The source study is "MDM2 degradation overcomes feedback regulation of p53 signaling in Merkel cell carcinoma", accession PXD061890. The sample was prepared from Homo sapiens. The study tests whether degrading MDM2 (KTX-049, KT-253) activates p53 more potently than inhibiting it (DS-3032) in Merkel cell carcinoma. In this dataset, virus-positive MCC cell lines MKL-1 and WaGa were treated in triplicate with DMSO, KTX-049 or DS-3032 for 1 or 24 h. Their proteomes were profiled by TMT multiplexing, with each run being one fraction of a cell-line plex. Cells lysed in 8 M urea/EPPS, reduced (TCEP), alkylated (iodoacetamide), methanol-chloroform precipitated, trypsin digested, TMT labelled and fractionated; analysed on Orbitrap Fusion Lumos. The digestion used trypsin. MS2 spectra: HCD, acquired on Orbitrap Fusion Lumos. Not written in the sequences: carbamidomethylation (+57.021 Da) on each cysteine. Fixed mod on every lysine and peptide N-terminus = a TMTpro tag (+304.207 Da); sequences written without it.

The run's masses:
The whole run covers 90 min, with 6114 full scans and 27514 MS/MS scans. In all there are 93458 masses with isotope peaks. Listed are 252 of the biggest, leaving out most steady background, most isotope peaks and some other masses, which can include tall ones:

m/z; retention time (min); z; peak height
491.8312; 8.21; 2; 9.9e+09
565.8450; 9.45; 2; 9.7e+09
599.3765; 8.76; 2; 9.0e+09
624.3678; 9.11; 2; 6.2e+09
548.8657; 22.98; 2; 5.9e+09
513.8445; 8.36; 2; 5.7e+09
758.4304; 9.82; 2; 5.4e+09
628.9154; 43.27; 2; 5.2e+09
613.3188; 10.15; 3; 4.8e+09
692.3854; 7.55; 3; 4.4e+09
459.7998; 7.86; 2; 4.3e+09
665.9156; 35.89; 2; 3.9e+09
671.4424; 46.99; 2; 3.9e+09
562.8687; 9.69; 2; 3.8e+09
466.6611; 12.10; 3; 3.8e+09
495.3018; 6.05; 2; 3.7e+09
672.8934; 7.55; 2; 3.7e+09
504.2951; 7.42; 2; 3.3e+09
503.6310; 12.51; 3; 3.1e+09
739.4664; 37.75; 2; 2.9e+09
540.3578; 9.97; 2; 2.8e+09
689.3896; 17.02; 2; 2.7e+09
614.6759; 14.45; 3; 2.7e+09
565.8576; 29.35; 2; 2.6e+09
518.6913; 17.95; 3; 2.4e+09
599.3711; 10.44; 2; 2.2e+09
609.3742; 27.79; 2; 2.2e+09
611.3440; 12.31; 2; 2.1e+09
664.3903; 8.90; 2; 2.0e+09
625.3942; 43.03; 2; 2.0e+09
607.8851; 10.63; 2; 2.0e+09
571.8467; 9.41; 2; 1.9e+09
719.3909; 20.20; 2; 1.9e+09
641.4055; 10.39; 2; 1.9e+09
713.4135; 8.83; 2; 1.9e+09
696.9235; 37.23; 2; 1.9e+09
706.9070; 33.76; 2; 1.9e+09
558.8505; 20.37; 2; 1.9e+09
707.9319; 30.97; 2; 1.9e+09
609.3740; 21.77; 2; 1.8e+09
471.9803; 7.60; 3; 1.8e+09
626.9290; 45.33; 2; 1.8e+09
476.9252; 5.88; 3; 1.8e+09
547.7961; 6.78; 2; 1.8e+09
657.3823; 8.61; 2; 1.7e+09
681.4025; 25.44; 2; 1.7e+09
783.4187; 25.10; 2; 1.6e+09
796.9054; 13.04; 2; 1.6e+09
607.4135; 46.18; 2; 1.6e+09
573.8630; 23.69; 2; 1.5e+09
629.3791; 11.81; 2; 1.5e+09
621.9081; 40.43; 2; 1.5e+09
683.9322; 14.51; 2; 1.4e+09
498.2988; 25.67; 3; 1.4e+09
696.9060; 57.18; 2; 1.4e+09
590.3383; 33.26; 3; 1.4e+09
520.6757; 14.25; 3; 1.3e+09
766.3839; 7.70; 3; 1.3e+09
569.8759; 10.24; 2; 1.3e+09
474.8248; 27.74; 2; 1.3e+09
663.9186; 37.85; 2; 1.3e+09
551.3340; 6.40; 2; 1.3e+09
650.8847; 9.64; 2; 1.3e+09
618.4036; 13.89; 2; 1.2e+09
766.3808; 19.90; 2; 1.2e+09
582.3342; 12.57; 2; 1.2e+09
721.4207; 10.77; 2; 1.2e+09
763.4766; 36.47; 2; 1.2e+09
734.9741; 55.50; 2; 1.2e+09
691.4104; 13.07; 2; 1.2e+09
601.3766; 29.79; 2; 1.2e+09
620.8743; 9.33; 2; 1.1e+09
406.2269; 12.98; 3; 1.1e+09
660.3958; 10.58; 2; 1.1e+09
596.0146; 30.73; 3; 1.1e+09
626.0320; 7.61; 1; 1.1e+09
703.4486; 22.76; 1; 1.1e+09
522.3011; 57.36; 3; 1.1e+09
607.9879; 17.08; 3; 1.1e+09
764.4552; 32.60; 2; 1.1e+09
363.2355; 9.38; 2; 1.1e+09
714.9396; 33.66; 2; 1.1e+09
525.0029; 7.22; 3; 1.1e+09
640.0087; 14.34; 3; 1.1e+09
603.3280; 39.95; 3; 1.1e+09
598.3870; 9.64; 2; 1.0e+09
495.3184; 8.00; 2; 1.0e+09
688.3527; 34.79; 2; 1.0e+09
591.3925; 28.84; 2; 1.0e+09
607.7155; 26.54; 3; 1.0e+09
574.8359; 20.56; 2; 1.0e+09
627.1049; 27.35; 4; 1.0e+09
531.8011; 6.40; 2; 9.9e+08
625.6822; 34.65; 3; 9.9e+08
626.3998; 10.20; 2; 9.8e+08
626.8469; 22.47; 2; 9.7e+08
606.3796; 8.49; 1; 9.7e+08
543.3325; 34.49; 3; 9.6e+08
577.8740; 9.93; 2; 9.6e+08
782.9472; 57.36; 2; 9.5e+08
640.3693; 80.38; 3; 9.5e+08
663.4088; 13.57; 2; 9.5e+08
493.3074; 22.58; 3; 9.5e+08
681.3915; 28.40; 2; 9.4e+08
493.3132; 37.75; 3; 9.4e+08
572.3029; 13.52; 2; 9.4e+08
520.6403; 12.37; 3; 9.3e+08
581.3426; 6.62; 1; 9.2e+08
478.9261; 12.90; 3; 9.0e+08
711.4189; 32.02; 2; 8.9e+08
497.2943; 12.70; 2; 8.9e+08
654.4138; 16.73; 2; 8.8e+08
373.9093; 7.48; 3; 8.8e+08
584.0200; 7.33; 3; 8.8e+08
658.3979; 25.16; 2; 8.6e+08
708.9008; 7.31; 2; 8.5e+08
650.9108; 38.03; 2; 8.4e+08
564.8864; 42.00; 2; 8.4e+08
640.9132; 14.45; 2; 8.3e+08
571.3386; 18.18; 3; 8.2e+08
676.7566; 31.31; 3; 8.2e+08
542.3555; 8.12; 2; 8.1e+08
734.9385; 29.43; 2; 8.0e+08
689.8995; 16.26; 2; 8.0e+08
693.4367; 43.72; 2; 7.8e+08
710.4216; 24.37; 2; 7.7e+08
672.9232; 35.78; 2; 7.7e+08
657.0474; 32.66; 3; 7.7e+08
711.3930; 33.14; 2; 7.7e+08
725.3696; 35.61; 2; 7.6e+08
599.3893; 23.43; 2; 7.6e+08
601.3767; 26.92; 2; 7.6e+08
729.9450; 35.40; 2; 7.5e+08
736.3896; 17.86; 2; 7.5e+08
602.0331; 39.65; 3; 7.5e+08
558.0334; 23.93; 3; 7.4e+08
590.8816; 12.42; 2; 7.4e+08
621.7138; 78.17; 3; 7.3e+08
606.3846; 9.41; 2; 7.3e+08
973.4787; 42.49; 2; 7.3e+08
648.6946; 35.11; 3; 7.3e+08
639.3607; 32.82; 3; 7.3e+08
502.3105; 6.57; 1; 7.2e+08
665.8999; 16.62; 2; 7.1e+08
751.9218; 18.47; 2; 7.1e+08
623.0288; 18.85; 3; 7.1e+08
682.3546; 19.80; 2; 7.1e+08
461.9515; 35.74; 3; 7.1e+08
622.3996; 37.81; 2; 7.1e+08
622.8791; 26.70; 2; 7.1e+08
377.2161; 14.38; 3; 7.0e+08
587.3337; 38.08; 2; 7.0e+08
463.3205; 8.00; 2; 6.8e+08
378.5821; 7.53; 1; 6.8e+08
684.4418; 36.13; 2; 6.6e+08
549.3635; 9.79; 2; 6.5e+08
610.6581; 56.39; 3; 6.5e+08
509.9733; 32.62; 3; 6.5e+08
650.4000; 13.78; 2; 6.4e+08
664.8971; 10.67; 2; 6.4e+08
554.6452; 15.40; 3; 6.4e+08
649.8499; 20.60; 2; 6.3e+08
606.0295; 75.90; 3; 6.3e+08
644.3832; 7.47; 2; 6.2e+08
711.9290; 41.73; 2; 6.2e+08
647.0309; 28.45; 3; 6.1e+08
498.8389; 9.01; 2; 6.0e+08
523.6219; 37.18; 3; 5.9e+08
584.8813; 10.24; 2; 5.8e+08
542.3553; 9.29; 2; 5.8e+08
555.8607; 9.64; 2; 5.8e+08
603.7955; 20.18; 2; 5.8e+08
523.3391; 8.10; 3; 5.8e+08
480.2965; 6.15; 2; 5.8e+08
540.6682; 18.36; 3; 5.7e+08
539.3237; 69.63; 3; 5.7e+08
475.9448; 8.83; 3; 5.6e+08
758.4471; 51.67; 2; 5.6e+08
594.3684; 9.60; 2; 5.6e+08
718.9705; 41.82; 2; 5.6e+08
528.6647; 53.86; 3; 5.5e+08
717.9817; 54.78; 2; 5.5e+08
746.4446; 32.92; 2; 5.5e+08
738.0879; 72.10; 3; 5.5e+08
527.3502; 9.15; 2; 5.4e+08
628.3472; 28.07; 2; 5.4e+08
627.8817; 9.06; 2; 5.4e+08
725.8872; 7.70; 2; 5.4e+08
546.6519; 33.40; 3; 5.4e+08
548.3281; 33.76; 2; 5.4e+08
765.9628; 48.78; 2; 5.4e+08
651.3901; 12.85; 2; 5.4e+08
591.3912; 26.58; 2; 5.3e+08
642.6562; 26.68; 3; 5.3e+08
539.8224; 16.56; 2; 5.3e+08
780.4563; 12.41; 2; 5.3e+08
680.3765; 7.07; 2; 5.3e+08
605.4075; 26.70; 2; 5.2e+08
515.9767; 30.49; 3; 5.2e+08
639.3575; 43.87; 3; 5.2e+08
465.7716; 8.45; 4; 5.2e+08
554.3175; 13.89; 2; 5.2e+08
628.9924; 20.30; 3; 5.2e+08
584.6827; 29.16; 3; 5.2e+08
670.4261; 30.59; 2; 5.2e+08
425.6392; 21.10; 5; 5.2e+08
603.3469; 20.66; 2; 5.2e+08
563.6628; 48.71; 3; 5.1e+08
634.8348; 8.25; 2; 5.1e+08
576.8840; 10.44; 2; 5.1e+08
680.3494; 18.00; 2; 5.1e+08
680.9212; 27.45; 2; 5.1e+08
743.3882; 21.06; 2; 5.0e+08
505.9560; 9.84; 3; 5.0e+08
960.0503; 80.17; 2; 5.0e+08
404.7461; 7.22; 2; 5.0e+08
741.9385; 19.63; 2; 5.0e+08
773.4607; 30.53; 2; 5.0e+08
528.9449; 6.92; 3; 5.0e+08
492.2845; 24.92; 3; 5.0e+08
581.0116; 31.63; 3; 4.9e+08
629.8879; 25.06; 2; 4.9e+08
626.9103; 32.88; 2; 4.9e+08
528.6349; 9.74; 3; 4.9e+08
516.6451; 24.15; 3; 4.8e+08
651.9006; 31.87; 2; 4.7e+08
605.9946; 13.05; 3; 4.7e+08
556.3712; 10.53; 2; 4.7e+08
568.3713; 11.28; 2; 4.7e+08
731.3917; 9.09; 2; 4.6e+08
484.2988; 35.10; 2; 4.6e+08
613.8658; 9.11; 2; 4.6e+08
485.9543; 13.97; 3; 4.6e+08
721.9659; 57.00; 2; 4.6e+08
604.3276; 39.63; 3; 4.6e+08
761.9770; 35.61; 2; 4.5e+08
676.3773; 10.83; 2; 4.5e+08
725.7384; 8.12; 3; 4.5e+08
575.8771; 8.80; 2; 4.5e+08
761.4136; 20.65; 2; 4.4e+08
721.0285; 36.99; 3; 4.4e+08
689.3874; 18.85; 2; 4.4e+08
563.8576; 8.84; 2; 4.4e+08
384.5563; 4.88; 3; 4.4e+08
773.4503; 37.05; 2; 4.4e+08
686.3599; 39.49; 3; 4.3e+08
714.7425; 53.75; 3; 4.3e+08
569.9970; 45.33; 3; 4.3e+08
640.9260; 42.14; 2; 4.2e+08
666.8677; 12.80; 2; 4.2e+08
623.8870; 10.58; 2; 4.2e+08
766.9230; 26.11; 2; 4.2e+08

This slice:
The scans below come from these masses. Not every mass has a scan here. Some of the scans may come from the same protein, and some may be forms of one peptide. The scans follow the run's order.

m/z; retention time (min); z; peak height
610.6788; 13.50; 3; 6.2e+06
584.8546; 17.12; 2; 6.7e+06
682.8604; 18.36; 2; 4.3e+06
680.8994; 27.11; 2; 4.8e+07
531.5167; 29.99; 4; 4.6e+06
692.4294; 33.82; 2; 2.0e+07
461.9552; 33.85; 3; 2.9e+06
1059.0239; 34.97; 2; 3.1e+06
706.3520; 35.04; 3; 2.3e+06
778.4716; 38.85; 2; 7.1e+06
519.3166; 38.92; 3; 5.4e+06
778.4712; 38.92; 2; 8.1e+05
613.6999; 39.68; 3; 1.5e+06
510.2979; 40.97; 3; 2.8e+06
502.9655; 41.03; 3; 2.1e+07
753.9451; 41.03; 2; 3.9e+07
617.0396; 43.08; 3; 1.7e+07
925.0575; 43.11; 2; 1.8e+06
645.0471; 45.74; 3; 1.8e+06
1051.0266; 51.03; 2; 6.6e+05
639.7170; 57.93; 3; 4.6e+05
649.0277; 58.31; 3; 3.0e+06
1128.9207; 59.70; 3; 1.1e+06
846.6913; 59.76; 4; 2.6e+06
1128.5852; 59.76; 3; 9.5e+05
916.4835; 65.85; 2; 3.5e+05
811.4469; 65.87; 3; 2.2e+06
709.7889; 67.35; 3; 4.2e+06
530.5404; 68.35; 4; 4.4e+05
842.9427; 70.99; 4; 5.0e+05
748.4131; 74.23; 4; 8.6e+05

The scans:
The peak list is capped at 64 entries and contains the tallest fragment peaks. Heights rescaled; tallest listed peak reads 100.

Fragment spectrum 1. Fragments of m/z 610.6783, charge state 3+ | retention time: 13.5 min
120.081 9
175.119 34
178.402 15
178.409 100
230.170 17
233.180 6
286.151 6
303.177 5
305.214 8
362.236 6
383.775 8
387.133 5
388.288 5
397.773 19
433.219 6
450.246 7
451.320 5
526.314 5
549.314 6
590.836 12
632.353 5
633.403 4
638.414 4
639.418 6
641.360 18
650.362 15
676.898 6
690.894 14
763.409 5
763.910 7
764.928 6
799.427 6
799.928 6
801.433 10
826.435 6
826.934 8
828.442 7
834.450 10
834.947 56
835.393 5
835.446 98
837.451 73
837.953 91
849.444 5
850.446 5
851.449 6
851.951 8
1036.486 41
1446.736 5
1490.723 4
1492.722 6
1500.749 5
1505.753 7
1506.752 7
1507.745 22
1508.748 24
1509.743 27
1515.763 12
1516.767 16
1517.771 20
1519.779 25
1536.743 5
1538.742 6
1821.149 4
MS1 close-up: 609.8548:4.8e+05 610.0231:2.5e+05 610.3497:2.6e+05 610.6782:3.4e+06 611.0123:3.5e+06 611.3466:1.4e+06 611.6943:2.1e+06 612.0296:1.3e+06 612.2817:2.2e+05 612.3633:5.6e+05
Peak identities: y(1) = 175.12; y(2) = 303.18; y(3) = 450.25; y(4) = 549.31; y(5) = 650.36; y(8) = 1036.49; b(1) = 362.24; b(2)++ = 397.77; b(4)++ = 526.31; b(5)++ = 590.84; b(6)++ = 641.36; b(7)++ = 690.89; y(2)-NH3 = 286.15; y(3)-NH3 = 433.22; y(5)-H2O = 632.35; int PCE = 387.13; imm F = 120.08; intact tag = 305.21
Peptide: GKPCETVFQR (high)
From: Pseudouridylate synthase RPUSD2 (RPUSD2, Q8IZ73)

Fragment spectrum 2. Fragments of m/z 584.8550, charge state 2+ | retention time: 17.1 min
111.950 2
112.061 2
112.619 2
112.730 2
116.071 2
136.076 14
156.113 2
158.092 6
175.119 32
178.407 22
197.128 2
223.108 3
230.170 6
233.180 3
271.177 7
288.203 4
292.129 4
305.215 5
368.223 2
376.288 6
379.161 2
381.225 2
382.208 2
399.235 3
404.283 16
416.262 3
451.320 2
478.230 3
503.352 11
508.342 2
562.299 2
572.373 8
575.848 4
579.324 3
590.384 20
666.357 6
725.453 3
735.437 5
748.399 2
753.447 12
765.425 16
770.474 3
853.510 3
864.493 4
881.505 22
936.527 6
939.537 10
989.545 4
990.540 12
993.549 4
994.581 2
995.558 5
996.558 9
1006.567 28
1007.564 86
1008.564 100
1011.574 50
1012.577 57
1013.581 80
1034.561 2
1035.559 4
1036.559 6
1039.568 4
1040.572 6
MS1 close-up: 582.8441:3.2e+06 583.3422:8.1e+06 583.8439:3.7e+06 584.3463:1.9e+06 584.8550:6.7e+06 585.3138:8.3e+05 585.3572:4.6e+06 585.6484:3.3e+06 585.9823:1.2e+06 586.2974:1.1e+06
Peak identities: y(1) = 175.12; y(2) = 288.20; y(3) = 416.26; y(4) = 579.32; y(5) = 666.36; y(6) = 765.43; b(1) = 404.28; b(2) = 503.35; b(3) = 590.38; b(4) = 753.45; b(5) = 881.51; b(6) = 994.58; y(1)-NH3 = 158.09; y(2)-NH3 = 271.18; y(3)-NH3 = 399.24; y(4)-NH3 = 562.30; y(6)-NH3 = 748.40; b(3)-H2O = 572.37; b(4)-H2O = 735.44; a(1) = 376.29; a(4) = 725.45; a(5) = 853.51; parent-H2O++ = 575.85; int SYQ = 379.16; int VSYQ = 478.23; imm Y = 136.08; intact tag = 305.22
Peptide: VVSYQIR (high)
From: Probable ATP-dependent RNA helicase DHX37 (DHX37, Q8IY37)

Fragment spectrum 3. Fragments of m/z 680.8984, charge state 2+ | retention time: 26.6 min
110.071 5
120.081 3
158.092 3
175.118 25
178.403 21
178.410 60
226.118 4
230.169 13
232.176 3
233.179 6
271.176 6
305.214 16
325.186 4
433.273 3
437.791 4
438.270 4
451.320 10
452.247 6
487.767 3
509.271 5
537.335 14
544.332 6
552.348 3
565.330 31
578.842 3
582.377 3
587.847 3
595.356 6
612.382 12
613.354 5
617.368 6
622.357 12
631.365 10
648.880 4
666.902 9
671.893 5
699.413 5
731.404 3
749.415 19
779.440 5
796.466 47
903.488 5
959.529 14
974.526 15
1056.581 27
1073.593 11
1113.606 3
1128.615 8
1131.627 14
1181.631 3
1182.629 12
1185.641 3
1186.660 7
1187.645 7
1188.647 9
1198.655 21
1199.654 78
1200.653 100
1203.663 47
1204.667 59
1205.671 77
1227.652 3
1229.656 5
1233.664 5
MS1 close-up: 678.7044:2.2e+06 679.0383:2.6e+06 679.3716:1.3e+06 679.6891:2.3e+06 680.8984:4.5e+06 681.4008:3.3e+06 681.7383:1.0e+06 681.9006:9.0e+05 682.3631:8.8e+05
Peak identities: y(1) = 175.12; y(6) = 612.38; y(7) = 699.41; y(8) = 796.47; y(9) = 959.53; b(2) = 565.33; b(4) = 749.42; b(6) = 903.49; b(7) = 974.53; b(8) = 1073.59; y(1)-NH3 = 158.09; y(2)-NH3 = 271.18; y(6)-NH3 = 595.36; y(8)-NH3 = 779.44; b(4)-H2O = 731.40; a(2) = 537.34; parent-H2O++ = 671.89; int PGA = 226.12; int PGAV = 325.19; int PGAVL = 438.27; int PSPGAV = 509.27; intact tag = 305.21
Peptide: PYPSPGAVLR (high)
From: Polyglutamine-binding protein 1 (PQBP1, O60828)

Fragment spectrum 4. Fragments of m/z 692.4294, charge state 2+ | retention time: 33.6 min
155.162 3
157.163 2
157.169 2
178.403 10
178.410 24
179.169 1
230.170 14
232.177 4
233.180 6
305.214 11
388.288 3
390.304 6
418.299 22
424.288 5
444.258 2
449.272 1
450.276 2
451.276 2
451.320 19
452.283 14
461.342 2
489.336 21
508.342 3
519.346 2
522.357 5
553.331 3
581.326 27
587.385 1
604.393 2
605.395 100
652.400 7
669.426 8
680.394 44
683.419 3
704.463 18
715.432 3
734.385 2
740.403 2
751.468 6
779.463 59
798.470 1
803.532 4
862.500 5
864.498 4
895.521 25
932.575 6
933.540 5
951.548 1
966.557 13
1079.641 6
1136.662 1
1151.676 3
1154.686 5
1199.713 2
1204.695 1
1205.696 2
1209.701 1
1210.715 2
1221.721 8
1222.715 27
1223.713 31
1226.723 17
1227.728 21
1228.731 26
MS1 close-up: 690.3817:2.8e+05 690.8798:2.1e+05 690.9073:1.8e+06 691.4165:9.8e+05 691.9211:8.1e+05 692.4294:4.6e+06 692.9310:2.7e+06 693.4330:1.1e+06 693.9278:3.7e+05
Peak identities: y(1) = 451.32; y(2) = 508.34; y(3) = 605.40; y(4) = 704.46; y(5) = 803.53; y(6) = 932.58; b(1) = 452.28; b(2) = 581.33; b(3) = 680.39; b(4) = 779.46; b(6) = 933.54; y(3)-H2O = 587.39; a(1) = 424.29; a(2) = 553.33; a(3) = 652.40; a(4) = 751.47; parent-H2O++ = 683.42; intact tag = 305.21
Peptide: FEVVPGK (high)
From: Microprocessor complex subunit DGCR8 (DGCR8, Q8WYQ5) (or a close relative)

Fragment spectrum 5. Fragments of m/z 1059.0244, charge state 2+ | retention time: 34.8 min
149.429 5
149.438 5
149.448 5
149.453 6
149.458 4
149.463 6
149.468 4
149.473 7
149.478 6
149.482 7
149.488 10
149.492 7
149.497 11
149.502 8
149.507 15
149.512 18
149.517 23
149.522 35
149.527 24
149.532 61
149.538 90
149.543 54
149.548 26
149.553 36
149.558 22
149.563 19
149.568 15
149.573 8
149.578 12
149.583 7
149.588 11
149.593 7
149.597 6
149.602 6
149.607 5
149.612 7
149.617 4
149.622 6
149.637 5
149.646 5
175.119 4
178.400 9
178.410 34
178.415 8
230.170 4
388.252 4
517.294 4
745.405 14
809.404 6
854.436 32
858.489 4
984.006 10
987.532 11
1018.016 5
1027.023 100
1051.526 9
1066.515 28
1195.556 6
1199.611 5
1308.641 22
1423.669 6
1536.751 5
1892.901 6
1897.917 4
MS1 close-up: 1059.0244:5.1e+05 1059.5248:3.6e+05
Peak identities: y(1) = 175.12; y(8) = 854.44; y(10) = 1066.52; y(11) = 1195.56; y(12) = 1308.64; y(13) = 1423.67; y(14) = 1536.75; b(4) = 809.40; b(6) = 1051.53; b(2)-CH4SO = 517.29; b(4)-CH4SO = 745.41; b(5)-CH4SO = 858.49; b(6)-CH4SO = 987.53; b(8)-CH4SO = 1199.61; parent-CH4SO++ = 1027.02
Peptide: M(ox)ELDLEPDTSYGGTLR (fairly high)
From: PABIR family member 2 (PABIR2, Q7Z309)

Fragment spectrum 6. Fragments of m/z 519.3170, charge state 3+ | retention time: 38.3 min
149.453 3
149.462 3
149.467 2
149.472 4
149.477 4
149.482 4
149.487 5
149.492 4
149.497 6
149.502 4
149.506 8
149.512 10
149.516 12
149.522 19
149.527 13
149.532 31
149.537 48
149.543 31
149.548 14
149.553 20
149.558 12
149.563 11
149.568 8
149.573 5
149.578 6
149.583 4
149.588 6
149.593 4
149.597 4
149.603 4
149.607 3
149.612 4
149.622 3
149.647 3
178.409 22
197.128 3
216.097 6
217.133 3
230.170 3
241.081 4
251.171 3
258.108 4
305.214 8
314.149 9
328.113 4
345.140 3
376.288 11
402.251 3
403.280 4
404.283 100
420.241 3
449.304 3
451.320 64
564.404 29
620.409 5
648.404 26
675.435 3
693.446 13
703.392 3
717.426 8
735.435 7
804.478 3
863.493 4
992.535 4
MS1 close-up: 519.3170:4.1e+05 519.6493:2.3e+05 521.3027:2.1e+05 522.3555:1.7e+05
Peak identities: y(1) = 451.32; y(2) = 564.40; y(3) = 693.45; b(1) = 404.28; b(3) = 648.40; b(4) = 735.44; b(5) = 863.49; b(6) = 992.54; y(3)-H2O = 675.44; y(4)-NH3 = 804.48; y(4)-H2O++ = 402.25; b(4)-H2O = 717.43; a(1) = 376.29; a(3) = 620.41; int SQ = 216.10; int QE = 258.11; int SQE = 345.14; intact tag = 305.21
Peptide: VPFSQEIK (high)
From: Phosphatidylinositol 4-kinase type 2-alpha (PI4K2A, Q9BTU6)

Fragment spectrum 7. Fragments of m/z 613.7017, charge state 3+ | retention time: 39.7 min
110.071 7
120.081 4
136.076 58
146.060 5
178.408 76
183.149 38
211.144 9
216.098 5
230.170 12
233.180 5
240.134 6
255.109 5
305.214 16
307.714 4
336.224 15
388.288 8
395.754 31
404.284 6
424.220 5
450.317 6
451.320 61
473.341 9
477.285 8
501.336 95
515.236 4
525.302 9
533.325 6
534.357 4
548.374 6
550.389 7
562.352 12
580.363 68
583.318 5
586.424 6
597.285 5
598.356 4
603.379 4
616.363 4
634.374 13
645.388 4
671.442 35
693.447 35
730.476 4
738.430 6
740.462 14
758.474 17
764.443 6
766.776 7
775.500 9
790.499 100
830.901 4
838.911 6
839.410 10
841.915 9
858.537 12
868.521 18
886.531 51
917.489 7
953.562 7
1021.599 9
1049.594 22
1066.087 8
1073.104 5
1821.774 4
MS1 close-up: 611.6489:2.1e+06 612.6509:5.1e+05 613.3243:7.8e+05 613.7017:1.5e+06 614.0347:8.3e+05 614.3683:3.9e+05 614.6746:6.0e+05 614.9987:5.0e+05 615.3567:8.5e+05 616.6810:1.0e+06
Peak identities: no assignments
Peptide: no peptide assigned

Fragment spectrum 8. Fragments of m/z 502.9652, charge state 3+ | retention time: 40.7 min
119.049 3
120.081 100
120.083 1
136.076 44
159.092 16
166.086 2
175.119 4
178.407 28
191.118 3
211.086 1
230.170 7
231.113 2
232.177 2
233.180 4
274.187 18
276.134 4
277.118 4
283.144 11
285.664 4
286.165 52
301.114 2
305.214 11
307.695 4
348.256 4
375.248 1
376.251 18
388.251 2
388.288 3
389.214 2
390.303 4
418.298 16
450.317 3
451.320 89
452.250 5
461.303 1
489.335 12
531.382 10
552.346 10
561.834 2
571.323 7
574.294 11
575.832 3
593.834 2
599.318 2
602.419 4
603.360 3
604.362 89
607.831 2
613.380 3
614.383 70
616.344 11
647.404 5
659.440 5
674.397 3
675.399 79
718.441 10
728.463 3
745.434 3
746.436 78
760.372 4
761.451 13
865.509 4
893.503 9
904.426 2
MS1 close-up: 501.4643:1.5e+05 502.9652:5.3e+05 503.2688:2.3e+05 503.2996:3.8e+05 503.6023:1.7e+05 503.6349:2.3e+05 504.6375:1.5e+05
Peak identities: y(1) = 451.32; y(2) = 614.38; y(2)++ = 307.70; y(3) = 761.45; b(1) = 376.25; b(2) = 489.34; b(3) = 604.36; b(4) = 675.40; b(5) = 746.44; b(6) = 893.50; a(1) = 348.26; a(4) = 647.40; a(5) = 718.44; a(6) = 865.51; imm F = 120.08; imm Y = 136.08; intact tag = 305.21
Peptide: ALDAAFYK (high)
From: RNA-binding protein RO60 (RO60, P10155)

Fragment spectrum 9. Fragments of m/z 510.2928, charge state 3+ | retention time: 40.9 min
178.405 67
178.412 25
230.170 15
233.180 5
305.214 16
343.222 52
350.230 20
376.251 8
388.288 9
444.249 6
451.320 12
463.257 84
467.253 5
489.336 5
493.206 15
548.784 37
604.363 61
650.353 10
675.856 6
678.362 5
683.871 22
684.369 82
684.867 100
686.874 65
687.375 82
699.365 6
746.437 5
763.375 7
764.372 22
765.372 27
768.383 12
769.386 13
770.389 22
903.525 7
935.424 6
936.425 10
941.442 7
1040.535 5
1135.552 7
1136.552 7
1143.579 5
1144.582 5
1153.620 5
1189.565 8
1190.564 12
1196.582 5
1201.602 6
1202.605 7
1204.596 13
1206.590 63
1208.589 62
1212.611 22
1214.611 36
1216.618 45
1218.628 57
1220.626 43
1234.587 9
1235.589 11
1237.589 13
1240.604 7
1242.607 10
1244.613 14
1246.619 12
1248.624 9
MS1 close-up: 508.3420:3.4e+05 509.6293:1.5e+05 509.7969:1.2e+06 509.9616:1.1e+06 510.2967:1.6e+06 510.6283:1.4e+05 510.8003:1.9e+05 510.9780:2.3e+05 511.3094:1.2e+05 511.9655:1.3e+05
Peak identities: no assignments
Peptide: no peptide assigned

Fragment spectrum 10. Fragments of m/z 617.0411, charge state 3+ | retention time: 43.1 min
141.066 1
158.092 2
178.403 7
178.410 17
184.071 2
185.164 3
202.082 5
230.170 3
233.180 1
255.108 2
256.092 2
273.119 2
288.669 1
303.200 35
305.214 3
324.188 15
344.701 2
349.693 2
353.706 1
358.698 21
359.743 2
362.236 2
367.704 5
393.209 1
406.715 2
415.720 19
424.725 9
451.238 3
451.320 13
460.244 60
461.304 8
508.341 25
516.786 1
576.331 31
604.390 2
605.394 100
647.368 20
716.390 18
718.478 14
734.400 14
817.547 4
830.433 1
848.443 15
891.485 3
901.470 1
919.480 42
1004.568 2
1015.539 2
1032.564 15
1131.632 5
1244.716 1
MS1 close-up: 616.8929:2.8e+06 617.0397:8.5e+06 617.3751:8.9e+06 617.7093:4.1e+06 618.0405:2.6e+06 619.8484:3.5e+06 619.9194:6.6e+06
Peak identities: y(1) = 451.32; y(2) = 508.34; y(3) = 605.39; y(3)++ = 303.20; y(4) = 718.48; y(4)++ = 359.74; y(5) = 817.55; b(1) = 362.24; b(2) = 461.30; b(3) = 576.33; b(4) = 647.37; b(5) = 734.40; b(6) = 848.44; b(7) = 919.48; b(8) = 1032.56; b(9) = 1131.63; b(10) = 1244.72; b(5)-H2O = 716.39; b(6)-H2O = 830.43; b(7)-H2O = 901.47; b(8)-NH3 = 1015.54; a(7) = 891.49; a(8) = 1004.57; int SN-H2O = 184.07; int SN = 202.08; int ASN-H2O = 255.11; int ASN = 273.12; intact tag = 305.21
Peptide: GVDASNALVLPGK (high)
From: Probable ATP-dependent RNA helicase DHX37 (DHX37, Q8IY37)

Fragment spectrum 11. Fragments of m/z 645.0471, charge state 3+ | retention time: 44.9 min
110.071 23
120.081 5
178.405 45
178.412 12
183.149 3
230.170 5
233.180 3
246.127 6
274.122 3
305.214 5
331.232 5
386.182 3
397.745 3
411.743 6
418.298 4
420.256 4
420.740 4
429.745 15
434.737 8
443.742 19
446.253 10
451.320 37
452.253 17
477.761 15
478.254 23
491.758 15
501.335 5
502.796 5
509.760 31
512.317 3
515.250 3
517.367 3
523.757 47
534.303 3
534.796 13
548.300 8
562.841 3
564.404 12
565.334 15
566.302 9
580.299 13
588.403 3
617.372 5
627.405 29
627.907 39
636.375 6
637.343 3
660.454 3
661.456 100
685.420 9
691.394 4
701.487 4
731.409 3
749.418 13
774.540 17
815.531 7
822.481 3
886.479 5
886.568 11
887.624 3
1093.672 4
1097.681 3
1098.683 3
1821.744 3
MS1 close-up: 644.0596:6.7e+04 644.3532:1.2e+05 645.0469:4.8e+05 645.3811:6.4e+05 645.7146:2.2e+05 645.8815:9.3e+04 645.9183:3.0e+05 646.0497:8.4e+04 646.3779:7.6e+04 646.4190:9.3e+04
Peak identities: y(1) = 451.32; y(2) = 564.40; y(3) = 661.46; y(3)++ = 331.23; y(4) = 774.54; y(5) = 887.62; y(8)++ = 636.38; b(1) = 452.25; b(2) = 565.33; b(4) = 749.42; b(5) = 886.48; b(5)++ = 443.74; b(6)++ = 523.76; b(7)++ = 580.30; b(2)-CH4SO = 501.34; b(4)-CH4SO = 685.42; b(4)-H2O = 731.41; b(5)-CH4SO = 822.48; b(5)-H2O++ = 434.74; int CL-CO = 246.13; int CL = 274.12; imm H = 110.07; intact tag = 305.21
Peptide: M(ox)LPSHCLLPLK (high)
From: Mediator of RNA polymerase II transcription subunit 13-like (MED13L, Q71F56)

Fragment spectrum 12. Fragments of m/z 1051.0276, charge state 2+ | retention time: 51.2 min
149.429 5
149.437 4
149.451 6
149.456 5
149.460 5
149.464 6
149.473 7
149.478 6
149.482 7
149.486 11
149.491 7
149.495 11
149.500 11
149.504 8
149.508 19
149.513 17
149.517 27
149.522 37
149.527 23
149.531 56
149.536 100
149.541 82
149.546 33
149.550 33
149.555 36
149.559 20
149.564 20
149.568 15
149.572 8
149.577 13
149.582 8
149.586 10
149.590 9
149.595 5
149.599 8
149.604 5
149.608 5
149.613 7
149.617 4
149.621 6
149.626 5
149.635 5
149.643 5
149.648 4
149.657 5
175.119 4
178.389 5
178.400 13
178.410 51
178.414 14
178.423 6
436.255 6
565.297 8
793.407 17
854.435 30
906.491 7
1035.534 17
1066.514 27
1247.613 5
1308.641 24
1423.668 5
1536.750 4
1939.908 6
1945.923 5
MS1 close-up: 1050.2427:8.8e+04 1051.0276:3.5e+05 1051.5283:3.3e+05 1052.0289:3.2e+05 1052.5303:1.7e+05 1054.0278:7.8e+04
Against scan 5, the neutral mass is about 15.99 Da lighter. The peaks in common include that scan's y(1), y(8), y(10), y(12), y(13) and y(14). Moved by the same mass: that scan's b(4) to 793.41, b(6) to 1035.53.
Peak identities: y(1) = 175.12; y(8) = 854.44; y(10) = 1066.51; y(12) = 1308.64; y(13) = 1423.67; y(14) = 1536.75; b(1) = 436.26; b(2) = 565.30; b(4) = 793.41; b(5) = 906.49; b(6) = 1035.53; b(8) = 1247.61
Peptide: MELDLEPDTSYGGTLR (high)
From: PABIR family member 2 (PABIR2, Q7Z309)

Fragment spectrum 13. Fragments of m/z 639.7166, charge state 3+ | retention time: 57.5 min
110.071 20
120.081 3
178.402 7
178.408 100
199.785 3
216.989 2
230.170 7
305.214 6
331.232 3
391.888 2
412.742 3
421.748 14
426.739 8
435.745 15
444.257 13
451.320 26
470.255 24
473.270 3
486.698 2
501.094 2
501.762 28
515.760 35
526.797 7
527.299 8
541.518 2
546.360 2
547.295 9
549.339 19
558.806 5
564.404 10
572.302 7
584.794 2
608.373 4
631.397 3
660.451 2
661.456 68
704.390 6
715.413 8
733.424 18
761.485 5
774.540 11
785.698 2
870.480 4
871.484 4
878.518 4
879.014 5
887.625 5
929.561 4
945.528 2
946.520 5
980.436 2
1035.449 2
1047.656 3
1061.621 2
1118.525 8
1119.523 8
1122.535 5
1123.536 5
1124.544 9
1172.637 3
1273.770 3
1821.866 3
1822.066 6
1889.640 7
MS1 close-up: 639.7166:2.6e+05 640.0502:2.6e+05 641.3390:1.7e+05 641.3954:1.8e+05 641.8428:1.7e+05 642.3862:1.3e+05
Compared with scan 11, this peptide measures about 15.99 Da lighter. Recurring here: that scan's y(1), y(2), y(3), y(3)++, y(4) and y(5). Moved by the same mass, divided by the ion's charge: scan 11's b(2) to 549.34, b(4) to 733.42, b(5) to 870.48, b(5)++ to 435.75, b(6)++ to 515.76.
Peak identities: y(1) = 451.32; y(2) = 564.40; y(3) = 661.46; y(3)++ = 331.23; y(4) = 774.54; y(5) = 887.63; y(6) = 1047.66; b(2) = 549.34; b(4) = 733.42; b(5) = 870.48; b(5)++ = 435.75; b(6)++ = 515.76; b(7)++ = 572.30; b(4)-H2O = 715.41; b(5)-H2O++ = 426.74; imm H = 110.07; intact tag = 305.21; b(5) M+1 = 871.48
Peptide: MLPSHCLLPLK (high)
From: Mediator of RNA polymerase II transcription subunit 13-like (MED13L, Q71F56)

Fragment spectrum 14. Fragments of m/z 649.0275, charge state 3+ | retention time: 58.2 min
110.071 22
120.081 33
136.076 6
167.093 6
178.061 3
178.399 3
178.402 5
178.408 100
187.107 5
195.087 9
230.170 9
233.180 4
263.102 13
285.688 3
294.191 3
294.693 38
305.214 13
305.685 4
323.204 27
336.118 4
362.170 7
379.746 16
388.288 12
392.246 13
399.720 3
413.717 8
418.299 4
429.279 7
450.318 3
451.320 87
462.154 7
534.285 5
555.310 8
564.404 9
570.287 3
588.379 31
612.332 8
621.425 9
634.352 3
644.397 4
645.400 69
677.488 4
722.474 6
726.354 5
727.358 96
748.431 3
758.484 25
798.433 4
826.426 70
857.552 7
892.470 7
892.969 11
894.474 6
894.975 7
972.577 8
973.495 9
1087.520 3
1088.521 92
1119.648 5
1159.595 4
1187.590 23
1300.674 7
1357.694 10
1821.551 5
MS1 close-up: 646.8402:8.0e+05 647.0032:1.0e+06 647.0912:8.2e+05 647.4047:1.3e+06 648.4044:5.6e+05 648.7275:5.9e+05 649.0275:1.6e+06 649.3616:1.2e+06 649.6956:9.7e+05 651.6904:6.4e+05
Peak identities: y(1) = 451.32; y(2) = 588.38; y(2)++ = 294.69; y(3) = 645.40; y(3)++ = 323.20; y(4) = 758.48; y(4)++ = 379.75; y(5) = 857.55; y(5)++ = 429.28; y(6) = 972.58; y(7) = 1119.65; b(1) = 392.25; b(2) = 555.31; b(3) = 612.33; b(4) = 727.36; b(5) = 826.43; b(6) = 973.50; b(7) = 1088.52; b(8) = 1187.59; b(9) = 1300.67; b(10) = 1357.69; a(5) = 798.43; a(8) = 1159.60; int GH-CO = 167.09; int GH = 195.09; int FD = 263.10; int YGD = 336.12; int DVF = 362.17; imm H = 110.07; imm F = 120.08; imm Y = 136.08; intact tag = 305.21
Peptide: SYGDVFDVLGHK (high)
From: Phospholipid-transporting ATPase ID (ATP8B2, P98198)

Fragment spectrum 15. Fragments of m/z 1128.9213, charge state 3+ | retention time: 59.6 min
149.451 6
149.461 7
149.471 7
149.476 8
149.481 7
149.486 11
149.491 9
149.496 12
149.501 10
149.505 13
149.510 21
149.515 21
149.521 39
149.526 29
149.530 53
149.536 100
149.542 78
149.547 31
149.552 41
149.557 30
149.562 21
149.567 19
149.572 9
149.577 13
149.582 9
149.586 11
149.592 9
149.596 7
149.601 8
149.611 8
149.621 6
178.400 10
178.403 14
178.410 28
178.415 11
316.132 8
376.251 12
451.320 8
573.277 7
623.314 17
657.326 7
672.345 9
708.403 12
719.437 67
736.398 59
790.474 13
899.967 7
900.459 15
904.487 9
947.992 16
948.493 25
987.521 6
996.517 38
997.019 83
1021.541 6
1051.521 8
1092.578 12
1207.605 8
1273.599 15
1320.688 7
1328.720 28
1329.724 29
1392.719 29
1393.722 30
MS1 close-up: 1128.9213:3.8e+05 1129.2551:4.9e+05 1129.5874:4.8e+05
Peak identities: y(1) = 451.32; y(4) = 719.44; y(5) = 790.47; y(7) = 1021.54; y(8) = 1092.58; y(9) = 1207.61; y(10) = 1320.69; y(16)++ = 947.99; y(17)++ = 996.52; b(1) = 376.25; b(3) = 623.31; b(4) = 736.40; b(6) = 904.49; b(7) = 1051.52; b(10) = 1392.72; y(17)-H2O++ = 987.52; b(10)-CH4SO = 1328.72; a(4) = 708.40; int PAM(ox) = 316.13; int PPPGSH = 573.28; int PAM(ox)LLD = 657.33; y(16)++ M+1 = 948.49; y(17)++ M+1 = 997.02; b(10)-CH4SO M+1 = 1329.72; b(10) M+1 = 1393.72
Peptide: ASCLPAM(ox)LLDPPPGSHVIDACAAPGNK as its M+1 isotope (high)
From: 28S rRNA (cytosine-C(5))-methyltransferase (NSUN5, Q96P11)

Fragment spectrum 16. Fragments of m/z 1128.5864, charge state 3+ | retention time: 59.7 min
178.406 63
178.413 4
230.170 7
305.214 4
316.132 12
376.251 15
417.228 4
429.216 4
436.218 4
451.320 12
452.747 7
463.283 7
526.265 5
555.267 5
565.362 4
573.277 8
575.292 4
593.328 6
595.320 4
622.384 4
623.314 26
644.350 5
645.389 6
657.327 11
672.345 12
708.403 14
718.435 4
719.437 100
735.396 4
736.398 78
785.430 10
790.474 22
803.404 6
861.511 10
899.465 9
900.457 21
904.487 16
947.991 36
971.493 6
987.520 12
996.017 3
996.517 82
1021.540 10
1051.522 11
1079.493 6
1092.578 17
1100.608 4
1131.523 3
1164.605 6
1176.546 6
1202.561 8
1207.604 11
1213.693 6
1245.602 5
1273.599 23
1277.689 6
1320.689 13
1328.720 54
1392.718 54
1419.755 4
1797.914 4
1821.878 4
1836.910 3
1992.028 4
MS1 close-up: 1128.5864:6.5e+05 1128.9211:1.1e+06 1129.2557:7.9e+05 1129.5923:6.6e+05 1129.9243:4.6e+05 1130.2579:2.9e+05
Peak identities: y(1) = 451.32; y(2) = 565.36; y(3) = 622.38; y(4) = 719.44; y(5) = 790.47; y(6) = 861.51; y(7) = 1021.54; y(8) = 1092.58; y(9) = 1207.60; y(10) = 1320.69; y(11) = 1419.76; y(15) = 1797.91; y(15)++ = 899.47; y(16)++ = 947.99; y(17) = 1992.03; y(17)++ = 996.52; b(1) = 376.25; b(2) = 463.28; b(3) = 623.31; b(4) = 736.40; b(6) = 904.49; b(7) = 1051.52; b(8) = 1164.61; b(9) = 1277.69; b(10) = 1392.72; y(17)-H2O++ = 987.52; b(8)-CH4SO = 1100.61; b(9)-CH4SO = 1213.69; b(10)-CH4SO = 1328.72; a(3) = 595.32; a(4) = 708.40; int PAM(ox) = 316.13; int LPAM(ox) = 429.22; int PPPGS = 436.22; int PPPGSH = 573.28; int PPGSHV = 575.29; int PAM(ox)LLD = 657.33; intact tag = 305.21
Peptide: ASCLPAM(ox)LLDPPPGSHVIDACAAPGNK (high)
From: 28S rRNA (cytosine-C(5))-methyltransferase (NSUN5, Q96P11)

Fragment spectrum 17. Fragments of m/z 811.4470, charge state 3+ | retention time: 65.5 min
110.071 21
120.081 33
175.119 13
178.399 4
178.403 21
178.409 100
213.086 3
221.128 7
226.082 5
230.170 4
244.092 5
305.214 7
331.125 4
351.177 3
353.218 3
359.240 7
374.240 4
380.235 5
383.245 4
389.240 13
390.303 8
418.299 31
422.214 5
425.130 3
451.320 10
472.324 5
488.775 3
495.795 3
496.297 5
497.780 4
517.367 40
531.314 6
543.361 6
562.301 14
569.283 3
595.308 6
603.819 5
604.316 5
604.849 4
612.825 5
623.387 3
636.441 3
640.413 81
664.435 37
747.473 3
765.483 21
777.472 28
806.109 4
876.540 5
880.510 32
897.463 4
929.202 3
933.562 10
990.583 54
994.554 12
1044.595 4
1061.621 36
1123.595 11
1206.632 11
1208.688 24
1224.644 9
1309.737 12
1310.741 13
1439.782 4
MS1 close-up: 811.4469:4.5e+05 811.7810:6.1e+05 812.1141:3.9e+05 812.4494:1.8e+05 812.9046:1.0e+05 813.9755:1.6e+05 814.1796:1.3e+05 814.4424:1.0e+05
Peak identities: y(1) = 175.12; y(3) = 359.24; y(4) = 472.32; y(5) = 543.36; y(6) = 640.41; y(7) = 777.47; y(7)++ = 389.24; y(8) = 876.54; y(9) = 933.56; y(10) = 990.58; y(10)++ = 495.80; y(11) = 1061.62; y(11)++ = 531.31; y(12) = 1208.69; y(12)++ = 604.85; y(13) = 1309.74; b(1) = 418.30; b(2) = 517.37; b(3) = 664.44; b(4) = 765.48; b(5) = 880.51; b(6) = 994.55; b(7) = 1123.60; b(8) = 1224.64; y(6)-NH3 = 623.39; y(11)-NH3 = 1044.60; b(4)-H2O = 747.47; b(8)-H2O = 1206.63; a(1) = 390.30; a(3) = 636.44; int NE-H2O = 226.08; int NE = 244.09; int TDN = 331.13; int GGVH = 351.18; int PAIA = 353.22; imm H = 110.07; imm F = 120.08; intact tag = 305.21; y(13) M+1 = 1310.74
Peptide: IVFTDNETFAGGVHPAIALR (high)
From: RNA-binding protein RO60 (RO60, P10155)

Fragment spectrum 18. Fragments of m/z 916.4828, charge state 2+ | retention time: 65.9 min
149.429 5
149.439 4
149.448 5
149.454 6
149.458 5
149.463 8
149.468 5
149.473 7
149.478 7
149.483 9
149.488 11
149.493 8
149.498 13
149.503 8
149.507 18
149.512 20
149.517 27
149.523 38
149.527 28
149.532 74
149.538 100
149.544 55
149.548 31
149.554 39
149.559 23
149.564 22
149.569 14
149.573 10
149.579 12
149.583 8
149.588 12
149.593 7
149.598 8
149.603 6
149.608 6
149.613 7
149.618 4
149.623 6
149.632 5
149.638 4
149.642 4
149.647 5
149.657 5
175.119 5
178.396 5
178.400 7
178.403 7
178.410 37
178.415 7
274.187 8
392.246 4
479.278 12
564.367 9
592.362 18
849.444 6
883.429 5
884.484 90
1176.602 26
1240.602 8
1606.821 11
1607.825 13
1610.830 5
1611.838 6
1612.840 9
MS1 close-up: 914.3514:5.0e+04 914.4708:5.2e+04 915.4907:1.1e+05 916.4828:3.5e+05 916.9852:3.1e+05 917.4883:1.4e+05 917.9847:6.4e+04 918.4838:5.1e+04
Peak identities: y(1) = 175.12; y(2) = 274.19; y(7) = 883.43; y(10) = 1240.60; b(1) = 392.25; b(2) = 479.28; b(3) = 592.36; y(10)-CH4SO = 1176.60; a(3) = 564.37; parent-CH4SO++ = 884.48
Peptide: SSIPLM(ox)GFEFEVR (fairly high)
From: WD repeat and FYVE domain-containing protein 2 (WDFY2, Q96P53)

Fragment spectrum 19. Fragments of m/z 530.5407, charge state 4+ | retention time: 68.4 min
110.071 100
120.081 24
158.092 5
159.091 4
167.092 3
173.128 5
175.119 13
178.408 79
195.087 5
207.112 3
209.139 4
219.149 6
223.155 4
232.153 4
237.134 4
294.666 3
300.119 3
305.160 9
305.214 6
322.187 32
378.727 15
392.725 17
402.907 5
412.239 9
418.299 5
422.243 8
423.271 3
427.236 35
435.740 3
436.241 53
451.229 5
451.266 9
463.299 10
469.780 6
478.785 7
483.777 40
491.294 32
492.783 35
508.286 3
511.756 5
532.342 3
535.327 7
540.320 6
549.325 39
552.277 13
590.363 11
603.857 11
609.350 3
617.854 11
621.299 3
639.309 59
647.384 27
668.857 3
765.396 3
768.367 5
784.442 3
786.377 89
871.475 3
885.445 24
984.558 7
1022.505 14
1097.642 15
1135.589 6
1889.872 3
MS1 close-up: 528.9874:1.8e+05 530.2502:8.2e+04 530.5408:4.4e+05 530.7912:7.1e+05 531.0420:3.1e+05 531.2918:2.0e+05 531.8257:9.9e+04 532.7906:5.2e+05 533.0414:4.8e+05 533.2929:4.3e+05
Peak identities: y(1) = 175.12; y(2) = 322.19; y(3) = 451.23; y(4) = 552.28; y(5) = 639.31; y(6) = 786.38; y(7) = 885.45; y(8) = 1022.51; y(8)++ = 511.76; y(9) = 1135.59; y(13)++ = 765.40; b(1) = 491.29; b(2) = 590.36; b(3) = 647.38; b(4) = 784.44; b(4)++ = 392.73; b(5) = 871.48; b(5)++ = 436.24; b(6) = 984.56; b(6)++ = 492.78; b(7) = 1097.64; b(7)++ = 549.33; b(8)++ = 617.85; b(8)+++ = 412.24; y(1)-NH3 = 158.09; y(2)-NH3 = 305.16; y(5)-H2O = 621.30; y(6)-H2O = 768.37; b(5)-H2O++ = 427.24; b(6)-H2O++ = 483.78; b(7)-H2O++ = 540.32; a(1) = 463.30; int GH-CO = 167.09; int GH = 195.09; int HV-CO = 209.14; int HV = 237.13; int HSLL = 451.27; imm H = 110.07; imm F = 120.08; imm W = 159.09; intact tag = 305.21
Peptide: WVGHSLLHVFSTEFR (high)
From: Pseudouridylate synthase RPUSD2 (RPUSD2, Q8IZ73)

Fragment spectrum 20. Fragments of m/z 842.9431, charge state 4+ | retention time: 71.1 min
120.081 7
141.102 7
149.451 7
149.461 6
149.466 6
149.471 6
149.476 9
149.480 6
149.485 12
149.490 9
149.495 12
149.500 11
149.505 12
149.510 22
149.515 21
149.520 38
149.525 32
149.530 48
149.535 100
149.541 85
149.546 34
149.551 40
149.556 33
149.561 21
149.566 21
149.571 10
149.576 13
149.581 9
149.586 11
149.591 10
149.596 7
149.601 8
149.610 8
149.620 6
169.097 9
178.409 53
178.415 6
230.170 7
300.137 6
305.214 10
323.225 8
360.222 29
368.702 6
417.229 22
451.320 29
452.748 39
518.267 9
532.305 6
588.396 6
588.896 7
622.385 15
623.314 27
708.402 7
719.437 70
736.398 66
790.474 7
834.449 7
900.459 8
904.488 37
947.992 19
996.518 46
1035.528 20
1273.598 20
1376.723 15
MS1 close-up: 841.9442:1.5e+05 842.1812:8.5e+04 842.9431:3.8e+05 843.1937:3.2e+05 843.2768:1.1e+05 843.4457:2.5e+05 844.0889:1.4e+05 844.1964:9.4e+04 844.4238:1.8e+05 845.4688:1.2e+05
Peak identities: y(1) = 451.32; y(3) = 622.39; y(4) = 719.44; y(4)++ = 360.22; y(5) = 790.47; y(16)++ = 947.99; y(17)++ = 996.52; b(3) = 623.31; b(4) = 736.40; b(6) = 904.49; b(7) = 1035.53; b(10) = 1376.72; a(4) = 708.40; int PAM = 300.14; intact tag = 305.21
Peptide: ASCLPAMLLDPPPGSHVIDACAAPGNK as its M+1 isotope (fairly high)
From: 28S rRNA (cytosine-C(5))-methyltransferase (NSUN5, Q96P11)

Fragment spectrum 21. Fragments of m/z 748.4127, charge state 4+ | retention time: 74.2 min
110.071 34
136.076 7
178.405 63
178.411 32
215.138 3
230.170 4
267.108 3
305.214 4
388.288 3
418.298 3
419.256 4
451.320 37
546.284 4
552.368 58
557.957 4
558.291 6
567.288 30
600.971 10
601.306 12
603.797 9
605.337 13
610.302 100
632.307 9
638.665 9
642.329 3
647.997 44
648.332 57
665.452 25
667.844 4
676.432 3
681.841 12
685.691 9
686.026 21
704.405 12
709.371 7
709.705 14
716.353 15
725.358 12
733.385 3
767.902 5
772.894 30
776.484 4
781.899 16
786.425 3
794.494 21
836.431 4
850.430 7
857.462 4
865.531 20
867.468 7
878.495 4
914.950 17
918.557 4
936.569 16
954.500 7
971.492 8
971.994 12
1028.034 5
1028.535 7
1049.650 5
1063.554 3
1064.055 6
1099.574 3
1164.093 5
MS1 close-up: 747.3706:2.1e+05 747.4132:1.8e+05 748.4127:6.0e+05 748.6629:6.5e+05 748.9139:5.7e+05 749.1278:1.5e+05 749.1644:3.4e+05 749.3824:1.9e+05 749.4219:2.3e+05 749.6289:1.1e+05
Peak identities: y(1) = 451.32; y(2) = 552.37; y(3) = 665.45; y(4) = 794.49; y(5) = 865.53; y(6) = 936.57; y(7) = 1049.65; b(1) = 419.26; b(2) = 605.34; b(3) = 704.41; b(4) = 867.47; b(5) = 954.50; b(6)++ = 546.28; b(7)++ = 603.80; b(8)++ = 632.31; b(9)++ = 681.84; b(10)++ = 725.36; b(11)++ = 781.90; b(12)++ = 850.43; b(12)+++ = 567.29; b(13)++ = 914.95; b(13)+++ = 610.30; b(14)++ = 971.49; b(14)+++ = 648.00; b(15)++ = 1028.03; b(15)+++ = 685.69; b(16)++ = 1063.55; b(16)+++ = 709.37; y(4)-H2O = 776.48; y(6)-H2O = 918.56; b(10)-H2O++ = 716.35; b(11)-H2O++ = 772.89; int LT = 215.14; int HE = 267.11; imm H = 110.07; imm Y = 136.08; intact tag = 305.21; b(14)+++ M+1 = 648.33; b(15)+++ M+1 = 686.03; b(16)+++ M+1 = 709.71; b(14)++ M+1 = 971.99; b(15)++ M+1 = 1028.54; b(16)++ M+1 = 1064.06
Peptide: NWVYSHDGVSLHELLAAELTK (high)
From: Frataxin, mitochondrial (FXN, Q16595)

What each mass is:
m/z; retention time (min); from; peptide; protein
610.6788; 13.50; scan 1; GKPCETVFQR; RPUSD2
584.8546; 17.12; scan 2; VVSYQIR; DHX37
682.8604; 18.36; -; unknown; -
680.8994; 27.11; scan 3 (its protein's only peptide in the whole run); PYPSPGAVLR; PQBP1 (rests on one peptide)
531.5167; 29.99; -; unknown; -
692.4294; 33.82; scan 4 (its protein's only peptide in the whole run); FEVVPGK; DGCR8 (or a close relative) (rests on one peptide)
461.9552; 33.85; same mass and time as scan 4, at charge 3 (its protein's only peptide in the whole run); FEVVPGK; DGCR8 (or a close relative) (rests on one peptide)
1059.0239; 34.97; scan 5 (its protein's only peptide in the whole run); M(ox)ELDLEPDTSYGGTLR; PABIR2 (rests on one peptide)
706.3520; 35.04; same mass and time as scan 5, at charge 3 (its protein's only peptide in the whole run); M(ox)ELDLEPDTSYGGTLR; PABIR2 (rests on one peptide)
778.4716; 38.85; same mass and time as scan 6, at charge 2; VPFSQEIK; PI4K2A
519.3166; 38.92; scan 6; VPFSQEIK; PI4K2A
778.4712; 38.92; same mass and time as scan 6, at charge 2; VPFSQEIK; PI4K2A
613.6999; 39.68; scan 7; unknown; -
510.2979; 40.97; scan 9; unknown; -
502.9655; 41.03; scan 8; ALDAAFYK; RO60
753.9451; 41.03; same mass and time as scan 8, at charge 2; ALDAAFYK; RO60
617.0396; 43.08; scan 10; GVDASNALVLPGK; DHX37
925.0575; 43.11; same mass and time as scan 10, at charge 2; GVDASNALVLPGK; DHX37
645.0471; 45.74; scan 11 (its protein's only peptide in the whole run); M(ox)LPSHCLLPLK; MED13L (rests on one peptide)
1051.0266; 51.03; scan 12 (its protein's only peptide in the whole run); MELDLEPDTSYGGTLR; PABIR2 (rests on one peptide)
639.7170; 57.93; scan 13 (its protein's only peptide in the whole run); MLPSHCLLPLK; MED13L (rests on one peptide)
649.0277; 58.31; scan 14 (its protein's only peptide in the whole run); SYGDVFDVLGHK; ATP8B2 (rests on one peptide)
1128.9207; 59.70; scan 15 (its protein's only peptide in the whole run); ASCLPAM(ox)LLDPPPGSHVIDACAAPGNK as its M+1 isotope; NSUN5 (rests on one peptide)
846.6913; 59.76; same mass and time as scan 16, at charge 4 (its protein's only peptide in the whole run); ASCLPAM(ox)LLDPPPGSHVIDACAAPGNK; NSUN5 (rests on one peptide)
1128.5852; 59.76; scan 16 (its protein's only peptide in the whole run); ASCLPAM(ox)LLDPPPGSHVIDACAAPGNK; NSUN5 (rests on one peptide)
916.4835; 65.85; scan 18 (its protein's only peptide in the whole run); SSIPLM(ox)GFEFEVR; WDFY2 (rests on one peptide)
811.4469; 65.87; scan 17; IVFTDNETFAGGVHPAIALR; RO60
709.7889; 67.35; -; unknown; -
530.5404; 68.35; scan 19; WVGHSLLHVFSTEFR; RPUSD2
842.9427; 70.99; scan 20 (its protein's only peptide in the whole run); ASCLPAMLLDPPPGSHVIDACAAPGNK as its M+1 isotope; NSUN5 (rests on one peptide)
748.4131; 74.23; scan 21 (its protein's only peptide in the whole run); NWVYSHDGVSLHELLAAELTK; FXN (rests on one peptide)

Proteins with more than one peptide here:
- Scans 1 and 19: 2 peptides of Pseudouridylate synthase RPUSD2 (RPUSD2, Q8IZ73). These scans cover residues 157-171 and 341-350 of its 545 residues.
- Scans 2 and 10: 2 peptides of Probable ATP-dependent RNA helicase DHX37 (DHX37, Q8IY37). These scans cover residues 42-54 and 328-334 of its 1157 residues.
- Scans 8 and 17: 2 peptides of RNA-binding protein RO60 (RO60, P10155). These scans cover residues 352-359 and 465-484 of its 538 residues.